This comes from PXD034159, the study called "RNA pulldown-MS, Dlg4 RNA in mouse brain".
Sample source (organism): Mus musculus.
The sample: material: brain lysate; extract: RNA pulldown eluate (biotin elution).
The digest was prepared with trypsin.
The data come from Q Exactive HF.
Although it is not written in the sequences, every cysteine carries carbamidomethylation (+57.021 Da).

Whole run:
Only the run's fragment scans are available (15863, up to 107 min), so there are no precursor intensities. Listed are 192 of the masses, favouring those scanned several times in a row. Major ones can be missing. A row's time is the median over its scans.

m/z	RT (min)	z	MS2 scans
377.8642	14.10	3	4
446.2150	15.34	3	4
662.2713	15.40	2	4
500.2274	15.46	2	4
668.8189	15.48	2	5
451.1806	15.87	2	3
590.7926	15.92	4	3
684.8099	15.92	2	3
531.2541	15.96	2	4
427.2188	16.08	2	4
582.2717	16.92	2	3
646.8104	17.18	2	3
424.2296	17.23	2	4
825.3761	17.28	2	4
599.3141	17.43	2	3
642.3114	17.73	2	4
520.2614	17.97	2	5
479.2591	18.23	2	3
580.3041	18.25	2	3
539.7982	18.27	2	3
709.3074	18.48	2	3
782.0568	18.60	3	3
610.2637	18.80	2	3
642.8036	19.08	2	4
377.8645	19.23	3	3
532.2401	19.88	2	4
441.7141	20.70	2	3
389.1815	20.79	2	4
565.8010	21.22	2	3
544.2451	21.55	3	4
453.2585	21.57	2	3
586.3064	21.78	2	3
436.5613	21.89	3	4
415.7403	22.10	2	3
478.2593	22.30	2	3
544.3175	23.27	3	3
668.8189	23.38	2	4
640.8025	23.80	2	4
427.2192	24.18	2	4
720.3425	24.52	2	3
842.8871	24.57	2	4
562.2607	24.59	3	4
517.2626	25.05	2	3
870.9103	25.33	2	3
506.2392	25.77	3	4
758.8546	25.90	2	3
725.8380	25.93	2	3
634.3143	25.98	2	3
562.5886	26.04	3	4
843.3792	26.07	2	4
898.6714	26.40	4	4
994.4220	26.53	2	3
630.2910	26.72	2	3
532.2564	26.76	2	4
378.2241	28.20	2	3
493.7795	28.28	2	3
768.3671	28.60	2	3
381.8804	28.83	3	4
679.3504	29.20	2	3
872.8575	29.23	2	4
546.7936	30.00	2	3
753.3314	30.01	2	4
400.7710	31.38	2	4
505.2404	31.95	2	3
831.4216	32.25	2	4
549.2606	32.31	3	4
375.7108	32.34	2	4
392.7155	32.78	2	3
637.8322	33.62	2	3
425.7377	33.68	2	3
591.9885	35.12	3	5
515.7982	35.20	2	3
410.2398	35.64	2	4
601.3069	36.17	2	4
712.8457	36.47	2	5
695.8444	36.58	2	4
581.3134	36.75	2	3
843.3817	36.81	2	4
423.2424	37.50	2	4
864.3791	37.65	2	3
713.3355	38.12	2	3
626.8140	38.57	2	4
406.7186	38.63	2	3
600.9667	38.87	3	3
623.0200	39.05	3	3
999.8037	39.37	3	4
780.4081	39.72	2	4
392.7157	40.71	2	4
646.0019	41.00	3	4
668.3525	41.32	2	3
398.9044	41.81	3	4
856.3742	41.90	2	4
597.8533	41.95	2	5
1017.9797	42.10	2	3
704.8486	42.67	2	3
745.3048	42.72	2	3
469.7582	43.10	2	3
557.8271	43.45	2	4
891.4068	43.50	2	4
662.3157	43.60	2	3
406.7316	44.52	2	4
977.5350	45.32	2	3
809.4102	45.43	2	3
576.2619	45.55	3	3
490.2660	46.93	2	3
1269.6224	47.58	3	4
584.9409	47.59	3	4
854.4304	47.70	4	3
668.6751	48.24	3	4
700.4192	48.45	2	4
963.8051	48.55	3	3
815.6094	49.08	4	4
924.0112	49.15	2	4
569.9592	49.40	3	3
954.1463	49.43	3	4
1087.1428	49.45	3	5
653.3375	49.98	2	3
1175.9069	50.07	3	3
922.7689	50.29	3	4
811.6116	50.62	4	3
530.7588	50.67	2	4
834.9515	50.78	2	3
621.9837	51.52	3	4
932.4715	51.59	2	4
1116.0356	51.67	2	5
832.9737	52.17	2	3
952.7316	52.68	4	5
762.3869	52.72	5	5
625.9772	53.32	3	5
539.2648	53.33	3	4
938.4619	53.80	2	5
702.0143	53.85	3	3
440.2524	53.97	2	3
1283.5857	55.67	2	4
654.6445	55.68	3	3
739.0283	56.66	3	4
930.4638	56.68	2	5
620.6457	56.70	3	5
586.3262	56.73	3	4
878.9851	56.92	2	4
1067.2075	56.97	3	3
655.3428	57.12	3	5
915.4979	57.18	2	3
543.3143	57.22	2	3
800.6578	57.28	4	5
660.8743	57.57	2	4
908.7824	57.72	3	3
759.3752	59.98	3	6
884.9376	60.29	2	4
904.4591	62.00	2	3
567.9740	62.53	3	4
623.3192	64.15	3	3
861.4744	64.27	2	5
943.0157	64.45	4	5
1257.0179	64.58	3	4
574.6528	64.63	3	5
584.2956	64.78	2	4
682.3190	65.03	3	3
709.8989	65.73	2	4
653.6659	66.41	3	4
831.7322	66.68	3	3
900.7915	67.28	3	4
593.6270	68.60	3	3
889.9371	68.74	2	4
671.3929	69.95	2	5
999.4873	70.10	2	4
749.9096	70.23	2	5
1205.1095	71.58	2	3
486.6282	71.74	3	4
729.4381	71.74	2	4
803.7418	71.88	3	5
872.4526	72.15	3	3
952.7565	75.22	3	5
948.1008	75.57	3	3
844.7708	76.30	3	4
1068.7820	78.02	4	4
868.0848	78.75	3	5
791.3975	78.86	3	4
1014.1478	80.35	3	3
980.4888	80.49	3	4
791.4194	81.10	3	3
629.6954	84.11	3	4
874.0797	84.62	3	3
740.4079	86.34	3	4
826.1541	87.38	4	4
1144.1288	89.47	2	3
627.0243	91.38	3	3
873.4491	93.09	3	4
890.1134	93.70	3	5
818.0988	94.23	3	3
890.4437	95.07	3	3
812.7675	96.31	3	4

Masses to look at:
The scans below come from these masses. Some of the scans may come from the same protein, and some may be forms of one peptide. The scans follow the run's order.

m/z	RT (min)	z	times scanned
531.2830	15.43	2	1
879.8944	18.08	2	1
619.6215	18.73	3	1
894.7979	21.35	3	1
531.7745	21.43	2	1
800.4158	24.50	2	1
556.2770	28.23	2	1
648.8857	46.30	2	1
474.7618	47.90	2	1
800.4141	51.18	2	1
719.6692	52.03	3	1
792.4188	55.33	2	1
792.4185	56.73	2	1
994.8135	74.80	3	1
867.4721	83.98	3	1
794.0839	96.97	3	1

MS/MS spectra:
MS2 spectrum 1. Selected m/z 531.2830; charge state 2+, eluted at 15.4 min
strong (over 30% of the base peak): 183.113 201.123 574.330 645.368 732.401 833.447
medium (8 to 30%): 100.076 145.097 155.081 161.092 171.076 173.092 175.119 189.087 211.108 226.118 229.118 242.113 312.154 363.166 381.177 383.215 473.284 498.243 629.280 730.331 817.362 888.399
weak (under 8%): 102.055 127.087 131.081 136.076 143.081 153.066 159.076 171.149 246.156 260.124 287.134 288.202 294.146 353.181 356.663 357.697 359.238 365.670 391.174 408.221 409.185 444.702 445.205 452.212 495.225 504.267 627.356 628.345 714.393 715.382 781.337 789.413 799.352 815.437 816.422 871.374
Fragment matches: 102.055 a1 | 131.081 internal SA-CO | 145.097 internal AT-CO | 155.081 internal AT-H2O | 159.076 internal SA | 161.092 internal TS-CO | 171.076 internal TS-H2O | 173.092 internal AT | 175.119 y1 | 189.087 internal TS | 201.123 a2 | 211.108 b2-H2O | 229.118 b2 | 242.113 internal TSA-H2O | 260.124 internal TSA | 287.134 internal ATN | 288.202 y2 | 312.154 b3-H2O | 357.697 y7-H2O++ | 359.238 y3 | 408.221 y8-H2O++ | 473.284 y4 | 574.330 y5 | 627.356 y6-H2O | 628.345 y6-NH3 | 645.368 y6 | 714.393 y7-H2O | 732.401 y7 | 815.437 y8-H2O | 816.422 y8-NH3 | 833.447 y8
Interpretation: EVTSATNALR (confident, 99%)

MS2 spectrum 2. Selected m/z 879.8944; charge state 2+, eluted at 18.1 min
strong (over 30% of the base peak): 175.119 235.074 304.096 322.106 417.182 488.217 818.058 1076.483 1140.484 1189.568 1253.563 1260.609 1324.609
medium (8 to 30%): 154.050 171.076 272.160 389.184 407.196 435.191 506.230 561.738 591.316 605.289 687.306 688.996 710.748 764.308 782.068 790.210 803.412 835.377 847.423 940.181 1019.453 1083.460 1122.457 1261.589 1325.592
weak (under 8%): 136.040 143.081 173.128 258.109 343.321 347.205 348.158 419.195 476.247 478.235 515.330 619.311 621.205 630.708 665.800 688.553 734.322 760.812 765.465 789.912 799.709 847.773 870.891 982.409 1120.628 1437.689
Fragment matches: 171.076 b2-CH4SO | 175.119 y1 | 235.074 b2 | 258.109 b3-CH4SO | 272.160 internal SLA | 304.096 b3-H2O | 322.106 b3 | 347.205 y3 | 348.158 internal M(+15.99)SL | 407.196 a4 | 417.182 b4-H2O | 419.195 internal M(+15.99)SLA | 435.191 b4 | 476.247 y4 | 478.235 a5 | 488.217 b5-H2O | 506.230 b5 | 561.738 y10-H2O++ | 591.316 a6 | 605.289 y5 | 619.311 b6 | 835.377 y7 | 870.891 p-H2O++ | 982.409 y8 | 1076.483 y10-CH4SO | 1083.460 y9 | 1140.484 y10 | 1189.568 y11-CH4SO | 1253.563 y11 | 1260.609 y12-CH4SO | 1324.609 y12 | 1437.689 y13
Interpretation: SM(+15.99)SLALGTM(+15.99)TEEETAR (confident, 99%)

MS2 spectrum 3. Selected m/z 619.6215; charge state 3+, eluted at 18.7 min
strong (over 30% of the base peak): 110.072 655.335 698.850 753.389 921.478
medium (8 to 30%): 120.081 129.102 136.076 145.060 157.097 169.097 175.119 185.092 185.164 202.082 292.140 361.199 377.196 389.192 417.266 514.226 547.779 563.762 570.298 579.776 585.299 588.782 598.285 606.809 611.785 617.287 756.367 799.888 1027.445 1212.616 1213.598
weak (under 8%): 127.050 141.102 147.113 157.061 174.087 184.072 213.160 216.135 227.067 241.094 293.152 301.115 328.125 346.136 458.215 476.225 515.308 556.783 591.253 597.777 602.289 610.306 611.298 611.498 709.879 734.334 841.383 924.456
Fragment matches: 110.072 immonium H | 127.050 b2-H2O | 141.102 internal PA-CO | 145.060 b2 | 157.097 internal SP-CO | 169.097 internal PA | 174.087 internal SN-CO | 175.119 y1 | 184.072 internal SN-H2O | 185.092 internal SP | 202.082 internal SN | 241.094 b3-H2O | 292.140 internal PGH | 293.152 y5++ | 328.125 b4-H2O | 346.136 b4 | 377.196 y7++ | 389.192 internal PPGH | 585.299 y5 | 606.809 y12++ | 655.335 y13++ | 698.850 y14++ | 753.389 y7 | 756.367 y15++ | 799.888 y16++ | 921.478 y9 | 1212.616 y12
Interpretation: GSNSDSPPGHPAPAPSPER (confident, 99%)

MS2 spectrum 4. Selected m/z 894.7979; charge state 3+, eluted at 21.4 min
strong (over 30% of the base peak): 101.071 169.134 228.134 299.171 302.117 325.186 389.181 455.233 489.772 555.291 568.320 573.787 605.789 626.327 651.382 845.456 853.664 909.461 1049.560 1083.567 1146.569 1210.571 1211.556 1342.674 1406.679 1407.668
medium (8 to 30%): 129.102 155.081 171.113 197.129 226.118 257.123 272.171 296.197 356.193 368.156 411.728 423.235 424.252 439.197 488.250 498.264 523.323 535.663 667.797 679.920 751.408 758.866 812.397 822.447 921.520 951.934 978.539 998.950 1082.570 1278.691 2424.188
Fragment matches: 101.071 immonium Q | 171.113 b2 | 228.134 internal VGA | 257.123 internal GGAA | 272.171 y2 | 296.197 internal PVV | 299.171 b3 | 302.117 internal PGM(+15.99) | 325.186 internal VQP | 356.193 b4 | 423.235 y8-CH4SO++ | 424.252 internal VQPV | 455.233 y8++ | 523.323 internal PVVGAV | 555.291 b7 | 568.320 y5 | 573.787 y11-CH4SO++ | 605.789 y11++ | 626.327 b8 | 812.397 y7 | 822.447 b10 | 909.461 y8 | 921.520 b11 | 978.539 b12 | 1049.560 b13 | 1146.569 y11-CH4SO | 1210.571 y11 | 1406.679 y13
Interpretation: AVQGGAAAPVVGAVQPVPGM(+15.99)PPM(+15.99)PQAPR (confident, 99%)

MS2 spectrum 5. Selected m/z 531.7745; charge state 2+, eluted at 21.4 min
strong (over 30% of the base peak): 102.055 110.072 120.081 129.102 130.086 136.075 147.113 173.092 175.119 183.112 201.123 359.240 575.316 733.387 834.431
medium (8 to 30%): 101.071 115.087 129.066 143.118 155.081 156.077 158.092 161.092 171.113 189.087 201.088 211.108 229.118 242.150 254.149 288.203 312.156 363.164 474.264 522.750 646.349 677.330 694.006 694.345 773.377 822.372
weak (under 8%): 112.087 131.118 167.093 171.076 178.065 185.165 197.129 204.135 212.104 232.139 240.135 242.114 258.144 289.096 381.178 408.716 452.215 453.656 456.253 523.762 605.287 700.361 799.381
Against scan 1, the neutral mass is about 0.98 Da heavier. Shared peaks include that scan's b2, y1, y2 and y3. Shifted by that mass: scan 1's y4 to 474.264, y5 to 575.316, y6 to 646.349, y7 to 733.387, y8 to 834.431.
Fragment matches: 102.055 a1 | 112.087 immonium R-NH3 | 158.092 y1-NH3 | 175.119 y1 | 201.123 a2 | 211.108 b2-H2O | 229.118 b2 | 288.203 y2 | 312.156 b3-H2O | 359.240 y3 | 408.716 y8-H2O++ | 456.253 y4-H2O | 474.264 y4 | 575.316 y5 | 646.349 y6 | 733.387 y7 | 834.431 y8
Interpretation: EVTSATN(+0.98)ALR (confident, 99%)

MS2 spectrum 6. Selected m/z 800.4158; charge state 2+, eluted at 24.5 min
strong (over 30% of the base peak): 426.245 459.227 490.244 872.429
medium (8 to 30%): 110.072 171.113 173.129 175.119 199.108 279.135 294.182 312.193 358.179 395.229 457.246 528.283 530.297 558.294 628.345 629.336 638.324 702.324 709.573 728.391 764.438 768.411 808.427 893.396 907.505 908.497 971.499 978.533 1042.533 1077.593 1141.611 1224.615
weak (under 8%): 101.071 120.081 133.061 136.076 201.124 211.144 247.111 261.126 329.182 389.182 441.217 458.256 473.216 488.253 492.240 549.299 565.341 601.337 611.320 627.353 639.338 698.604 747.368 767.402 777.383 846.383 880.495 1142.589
Fragment matches: 171.113 a2 | 175.119 y1 | 199.108 b2 | 211.144 internal PL | 247.111 internal M(+15.99)V | 261.126 internal LM(+15.99) | 294.182 b3-H2O | 312.193 b3 | 358.179 internal PLM(+15.99) | 395.229 b4-CH4SO | 426.245 y4-CH4SO | 441.217 b4-H2O | 457.246 internal PLM(+15.99)V | 459.227 b4 | 473.216 y4-NH3 | 490.244 y4 | 528.283 internal PLM(+15.99)VA | 530.297 a5 | 558.294 b5 | 601.337 a6 | 611.320 b6-H2O | 627.353 internal PLM(+15.99)VAV | 629.336 b6 | 638.324 y6-CH4SO | 702.324 y6 | 768.411 p-CH4SO++ | 808.427 y8-CH4SO | 872.429 y8 | 880.495 b9-H2O | 907.505 y9-CH4SO | 971.499 y9 | 978.533 y10-CH4SO | 1042.533 y10 | 1141.611 y11
Interpretation: TPLM(+15.99)VAVGLPDPAM(+15.99)R (confident, 99%)

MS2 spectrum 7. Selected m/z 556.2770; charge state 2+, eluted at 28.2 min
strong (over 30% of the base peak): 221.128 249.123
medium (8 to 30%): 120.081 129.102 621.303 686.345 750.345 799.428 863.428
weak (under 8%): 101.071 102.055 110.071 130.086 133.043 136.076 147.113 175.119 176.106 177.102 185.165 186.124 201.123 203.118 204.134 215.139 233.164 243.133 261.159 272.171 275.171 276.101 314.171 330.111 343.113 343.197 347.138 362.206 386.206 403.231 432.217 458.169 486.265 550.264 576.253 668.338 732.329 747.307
Fragment matches: 101.071 immonium Q | 102.055 immonium E | 120.081 immonium F | 129.102 y1-H2O | 130.086 y1-NH3 | 147.113 y1 | 186.124 y2-H2O | 204.134 y2 | 215.139 internal LE-CO | 221.128 a2 | 233.164 internal FL-CO | 243.133 internal LE | 249.123 b2 | 261.159 internal FL | 275.171 y3 | 276.101 internal M(+15.99)Q | 314.171 internal LEA | 347.138 internal AM(+15.99)Q | 362.206 b3 | 386.206 y4-NH3 | 403.231 y4 | 432.217 y8++ | 486.265 y5-CH4SO | 550.264 y5 | 621.303 y6 | 686.345 y7-CH4SO | 732.329 y7-H2O | 750.345 y7 | 799.428 y8-CH4SO | 863.428 y8
Interpretation: TFLEAM(+15.99)QAGK (confident, 99%)

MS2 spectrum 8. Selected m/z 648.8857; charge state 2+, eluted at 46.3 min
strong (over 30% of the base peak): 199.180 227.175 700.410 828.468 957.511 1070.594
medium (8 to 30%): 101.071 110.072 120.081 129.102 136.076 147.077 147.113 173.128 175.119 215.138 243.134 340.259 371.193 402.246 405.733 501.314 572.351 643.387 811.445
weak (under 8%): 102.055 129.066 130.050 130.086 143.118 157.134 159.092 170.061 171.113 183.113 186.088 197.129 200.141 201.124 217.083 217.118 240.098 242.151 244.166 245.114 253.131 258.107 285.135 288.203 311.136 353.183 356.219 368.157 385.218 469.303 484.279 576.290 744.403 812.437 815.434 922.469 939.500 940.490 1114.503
Fragment matches: 101.071 immonium Q | 102.055 immonium E | 129.066 internal GA | 143.118 internal AV-CO | 171.113 internal AV | 175.119 y1 | 186.088 internal QG | 199.180 a2 | 215.138 internal LE-CO | 227.175 b2 | 240.098 internal EQ-H2O | 242.151 internal AAV | 243.134 internal LE | 258.107 internal EQ | 288.203 y2 | 340.259 b3 | 353.183 internal LEQ-H2O | 356.219 internal LLE | 371.193 internal LEQ | 385.218 y3-NH3 | 402.246 y3 | 469.303 b4 | 484.279 internal LLEQ | 501.314 y4 | 572.351 y5 | 643.387 y6 | 700.410 y7 | 811.445 y8-NH3 | 828.468 y8 | 939.500 y9-H2O | 940.490 y9-NH3 | 957.511 y9 | 1070.594 y10
Interpretation: LLLEQGAAVNLR (confident, 99%)

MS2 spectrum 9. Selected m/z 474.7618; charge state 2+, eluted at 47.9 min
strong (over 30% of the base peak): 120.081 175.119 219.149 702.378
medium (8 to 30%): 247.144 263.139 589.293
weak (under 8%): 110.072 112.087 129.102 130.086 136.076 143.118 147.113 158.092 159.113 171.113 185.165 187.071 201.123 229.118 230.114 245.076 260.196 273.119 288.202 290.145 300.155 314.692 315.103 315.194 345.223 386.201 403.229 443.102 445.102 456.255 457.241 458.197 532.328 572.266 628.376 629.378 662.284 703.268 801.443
Fragment matches: 112.087 immonium R-NH3 | 120.081 immonium F | 158.092 y1-NH3 | 175.119 y1 | 187.071 internal DA | 201.123 internal LD-CO | 219.149 a2 | 229.118 internal LD | 247.144 b2 | 273.119 y2-NH3 | 290.145 y2 | 300.155 internal LDA | 386.201 y3-NH3 | 403.229 y3 | 456.255 y4-H2O | 457.241 b4-H2O | 572.266 y5-NH3 | 589.293 y5 | 702.378 y6 | 801.443 y7
Interpretation: FVLDALDR (confident, 99%)

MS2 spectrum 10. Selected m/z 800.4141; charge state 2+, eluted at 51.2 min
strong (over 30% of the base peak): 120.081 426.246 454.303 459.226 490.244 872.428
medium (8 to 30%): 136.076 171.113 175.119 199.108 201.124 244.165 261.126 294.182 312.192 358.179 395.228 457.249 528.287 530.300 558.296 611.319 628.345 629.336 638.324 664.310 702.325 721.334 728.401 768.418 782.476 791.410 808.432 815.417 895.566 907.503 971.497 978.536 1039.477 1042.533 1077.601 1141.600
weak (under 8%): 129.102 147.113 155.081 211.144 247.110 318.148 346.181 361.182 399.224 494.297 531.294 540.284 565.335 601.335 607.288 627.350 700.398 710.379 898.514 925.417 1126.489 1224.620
The same precursor as scan 6, but 27 min later. Recurring here: that scan's b6, y1, y4, y6, y8, y9, y10 and y11.
Fragment matches: 171.113 a2 | 175.119 y1 | 199.108 b2 | 211.144 internal PL | 247.110 internal M(+15.99)V | 261.126 internal LM(+15.99) | 294.182 b3-H2O | 312.192 b3 | 318.148 internal M(+15.99)VA | 358.179 internal PLM(+15.99) | 395.228 b4-CH4SO | 426.246 y4-CH4SO | 457.249 internal PLM(+15.99)V | 459.226 b4 | 490.244 y4 | 494.297 b5-CH4SO | 528.287 internal PLM(+15.99)VA | 530.300 a5 | 540.284 b5-H2O | 558.296 b5 | 565.335 b6-CH4SO | 601.335 a6 | 611.319 b6-H2O | 627.350 internal PLM(+15.99)VAV | 629.336 b6 | 638.324 y6-CH4SO | 702.325 y6 | 728.401 b7 | 768.418 p-CH4SO++ | 791.410 p-H2O++ | 808.432 y8-CH4SO | 872.428 y8 | 898.514 b9 | 907.503 y9-CH4SO | 971.497 y9 | 978.536 y10-CH4SO | 1042.533 y10 | 1077.601 y11-CH4SO | 1141.600 y11
Interpretation: TPLM(+15.99)VAVGLPDPAM(+15.99)R (confident, 99%)

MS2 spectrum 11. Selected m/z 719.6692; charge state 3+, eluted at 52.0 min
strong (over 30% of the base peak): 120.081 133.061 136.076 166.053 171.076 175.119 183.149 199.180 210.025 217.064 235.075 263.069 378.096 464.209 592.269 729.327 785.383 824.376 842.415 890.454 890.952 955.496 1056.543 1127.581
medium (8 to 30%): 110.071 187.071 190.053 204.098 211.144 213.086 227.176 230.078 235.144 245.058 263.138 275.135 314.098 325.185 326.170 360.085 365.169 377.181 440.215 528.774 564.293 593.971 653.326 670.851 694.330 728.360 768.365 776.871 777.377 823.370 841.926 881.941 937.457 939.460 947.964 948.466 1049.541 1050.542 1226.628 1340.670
Fragment matches: none made
Interpretation: none found

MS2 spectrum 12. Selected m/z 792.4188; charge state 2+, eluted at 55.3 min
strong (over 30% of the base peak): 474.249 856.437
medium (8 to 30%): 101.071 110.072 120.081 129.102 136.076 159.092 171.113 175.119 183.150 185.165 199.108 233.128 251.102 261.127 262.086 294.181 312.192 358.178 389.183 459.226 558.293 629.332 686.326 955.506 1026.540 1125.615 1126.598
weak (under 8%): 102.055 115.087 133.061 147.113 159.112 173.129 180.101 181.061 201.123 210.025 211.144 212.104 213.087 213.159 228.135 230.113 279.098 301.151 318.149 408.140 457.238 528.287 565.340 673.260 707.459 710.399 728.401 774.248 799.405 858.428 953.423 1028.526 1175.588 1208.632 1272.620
Compared with scan 10, this peptide measures about 15.99 Da lighter. The peaks in common include that scan's b2, b3, b4, b5, b6, b7 and y1. Moved by the same mass: scan 10's y4 to 474.249, y6 to 686.326, y8 to 856.437, y9 to 955.506, y10 to 1026.540.
Fragment matches: 171.113 a2 | 175.119 y1 | 183.150 internal PL-CO | 199.108 b2 | 211.144 internal PL | 213.087 internal PD | 228.135 internal AVG | 261.127 internal LM(+15.99) | 294.181 b3-H2O | 312.192 b3 | 318.149 internal M(+15.99)VA | 358.178 internal PLM(+15.99) | 459.226 b4 | 474.249 y4 | 528.287 internal PLM(+15.99)VA | 558.293 b5 | 629.332 b6 | 686.326 y6 | 728.401 b7 | 799.405 y7 | 856.437 y8 | 955.506 y9 | 1026.540 y10 | 1125.615 y11
Interpretation: TPLM(+15.99)VAVGLPDPAMR (confident, 99%)

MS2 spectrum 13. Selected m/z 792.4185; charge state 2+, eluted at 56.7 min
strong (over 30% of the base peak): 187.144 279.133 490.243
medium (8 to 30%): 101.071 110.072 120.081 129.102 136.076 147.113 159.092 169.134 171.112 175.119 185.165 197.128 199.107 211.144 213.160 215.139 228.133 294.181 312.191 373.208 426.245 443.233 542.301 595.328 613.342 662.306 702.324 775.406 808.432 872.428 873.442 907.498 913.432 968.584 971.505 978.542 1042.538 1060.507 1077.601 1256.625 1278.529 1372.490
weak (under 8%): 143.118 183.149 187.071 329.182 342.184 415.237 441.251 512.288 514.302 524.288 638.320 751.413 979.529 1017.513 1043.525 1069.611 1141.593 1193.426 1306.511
Same precursor as scan 12. A modification may sit on another residue here, which would move the fragments between the two sites. Recurring here: that scan's b2, b3 and y1.
Fragment matches: 171.112 a2 | 175.119 y1 | 199.107 b2 | 228.133 internal AVG | 294.181 b3-H2O | 312.191 b3 | 342.184 internal PLM | 415.237 a4 | 426.245 y4-CH4SO | 441.251 internal PLMV | 443.233 b4 | 490.243 y4 | 512.288 internal PLMVA | 524.288 b5-H2O | 542.301 b5 | 595.328 b6-H2O | 613.342 b6 | 702.324 y6 | 751.413 b8-H2O | 808.432 y8-CH4SO | 872.428 y8 | 907.498 y9-CH4SO | 971.505 y9 | 978.542 y10-CH4SO | 1042.538 y10 | 1077.601 y11-CH4SO | 1141.593 y11
Interpretation: TPLMVAVGLPDPAM(+15.99)R (confident, 99%)

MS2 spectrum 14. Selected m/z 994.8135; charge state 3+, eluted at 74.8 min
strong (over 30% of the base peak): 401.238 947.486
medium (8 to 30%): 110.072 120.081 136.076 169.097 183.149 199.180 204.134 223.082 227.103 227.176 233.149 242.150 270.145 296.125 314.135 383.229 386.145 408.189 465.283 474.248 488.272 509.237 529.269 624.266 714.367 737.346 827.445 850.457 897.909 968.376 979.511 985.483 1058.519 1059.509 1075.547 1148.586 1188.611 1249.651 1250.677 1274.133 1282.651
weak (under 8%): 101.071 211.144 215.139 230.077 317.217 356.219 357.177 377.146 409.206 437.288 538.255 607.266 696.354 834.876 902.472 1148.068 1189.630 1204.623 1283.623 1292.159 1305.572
Fragment matches: 101.071 immonium Q | 120.081 immonium F | 183.149 internal PI-CO | 199.180 a2 | 211.144 internal PI | 227.176 b2 | 230.077 internal DN | 242.150 internal QL | 356.219 b3 | 357.177 internal QLD | 377.146 internal FDN | 408.189 y3 | 474.248 y8++ | 509.237 y4 | 529.269 y9-H2O++ | 624.266 y5 | 696.354 b6-H2O | 714.367 b6 | 737.346 y6 | 827.445 b7 | 947.486 y8 | 1058.519 y9-NH3 | 1075.547 y9 | 1188.611 y10 | 1305.572 b11
Interpretation: LLEETQLDM(+15.99)SEFDNLLQPIIDTCTK (confident, 99%)

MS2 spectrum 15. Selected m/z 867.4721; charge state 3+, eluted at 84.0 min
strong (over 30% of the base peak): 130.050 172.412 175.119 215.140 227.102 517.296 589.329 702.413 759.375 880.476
Fragment matches: 175.119 y1 | 215.140 b2 | 227.102 internal EP | 589.329 y5 | 702.413 y6
Interpretation: TLTLLAEVVEPGSTAESSLLSVLDR (possible, 60%)

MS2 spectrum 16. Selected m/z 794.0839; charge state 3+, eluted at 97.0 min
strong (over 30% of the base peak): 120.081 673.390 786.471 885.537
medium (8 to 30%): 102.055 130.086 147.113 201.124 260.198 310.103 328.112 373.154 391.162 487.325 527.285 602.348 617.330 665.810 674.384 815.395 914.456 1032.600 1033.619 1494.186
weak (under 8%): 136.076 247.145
Fragment matches: 102.055 immonium E | 120.081 immonium F | 130.086 y1-NH3 | 147.113 y1 | 201.124 internal TV | 247.145 internal FV | 260.198 y2 | 373.154 b4-H2O | 391.162 b4 | 487.325 y4 | 602.348 y5 | 617.330 b6 | 673.390 y6 | 786.471 y7 | 815.395 b8-H2O | 885.537 y8 | 914.456 b9-H2O | 1032.600 y9
Interpretation: AATM(+15.99)LLDTVEESAFVLADNLLK (probable, 90%)

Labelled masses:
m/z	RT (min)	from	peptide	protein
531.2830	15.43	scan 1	EVTSATNALR	Snrpa
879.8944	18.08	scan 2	SM(+15.99)SLALGTM(+15.99)TEEETAR	Ankrd63
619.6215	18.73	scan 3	GSNSDSPPGHPAPAPSPER	Ankrd63
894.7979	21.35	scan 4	AVQGGAAAPVVGAVQPVPGM(+15.99)PPM(+15.99)PQAPR	Snrpa
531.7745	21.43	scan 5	EVTSATN(+0.98)ALR	Snrpa
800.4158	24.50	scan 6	TPLM(+15.99)VAVGLPDPAM(+15.99)R	Ankrd63
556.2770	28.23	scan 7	TFLEAM(+15.99)QAGK	Ankrd63
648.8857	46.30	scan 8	LLLEQGAAVNLR	Ankrd63
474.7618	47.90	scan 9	FVLDALDR	Ankrd63
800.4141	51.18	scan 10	TPLM(+15.99)VAVGLPDPAM(+15.99)R	Ankrd63
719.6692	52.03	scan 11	unknown	-
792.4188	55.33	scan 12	TPLM(+15.99)VAVGLPDPAMR	Ankrd63
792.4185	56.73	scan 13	TPLMVAVGLPDPAM(+15.99)R	Ankrd63
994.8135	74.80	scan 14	LLEETQLDM(+15.99)SEFDNLLQPIIDTCTK	Cherp
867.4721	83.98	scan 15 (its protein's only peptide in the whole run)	TLTLLAEVVEPGSTAESSLLSVLDR (uncertain)	Ptcd1, if the peptide is right (rests on one peptide)
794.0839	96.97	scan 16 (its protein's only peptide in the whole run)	AATM(+15.99)LLDTVEESAFVLADNLLK	Adgrl3 (rests on one peptide)

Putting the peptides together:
- Scans 1, 4 and 5: 2 peptides of U1 small nuclear ribonucleoprotein A (Snrpa, Q62189). These scans cover residues 67-76 and 130-157 of its 287 residues.
- Scans 2, 3, 6, 7, 8, 9, 10, 12 and 13: 6 peptides of Ankyrin repeat domain-containing protein 63 (Ankrd63, A2ARS0). These scans cover residues 15-24, 30-37, 49-63, 69-80, 188-206 and 266-281 of its 390 residues.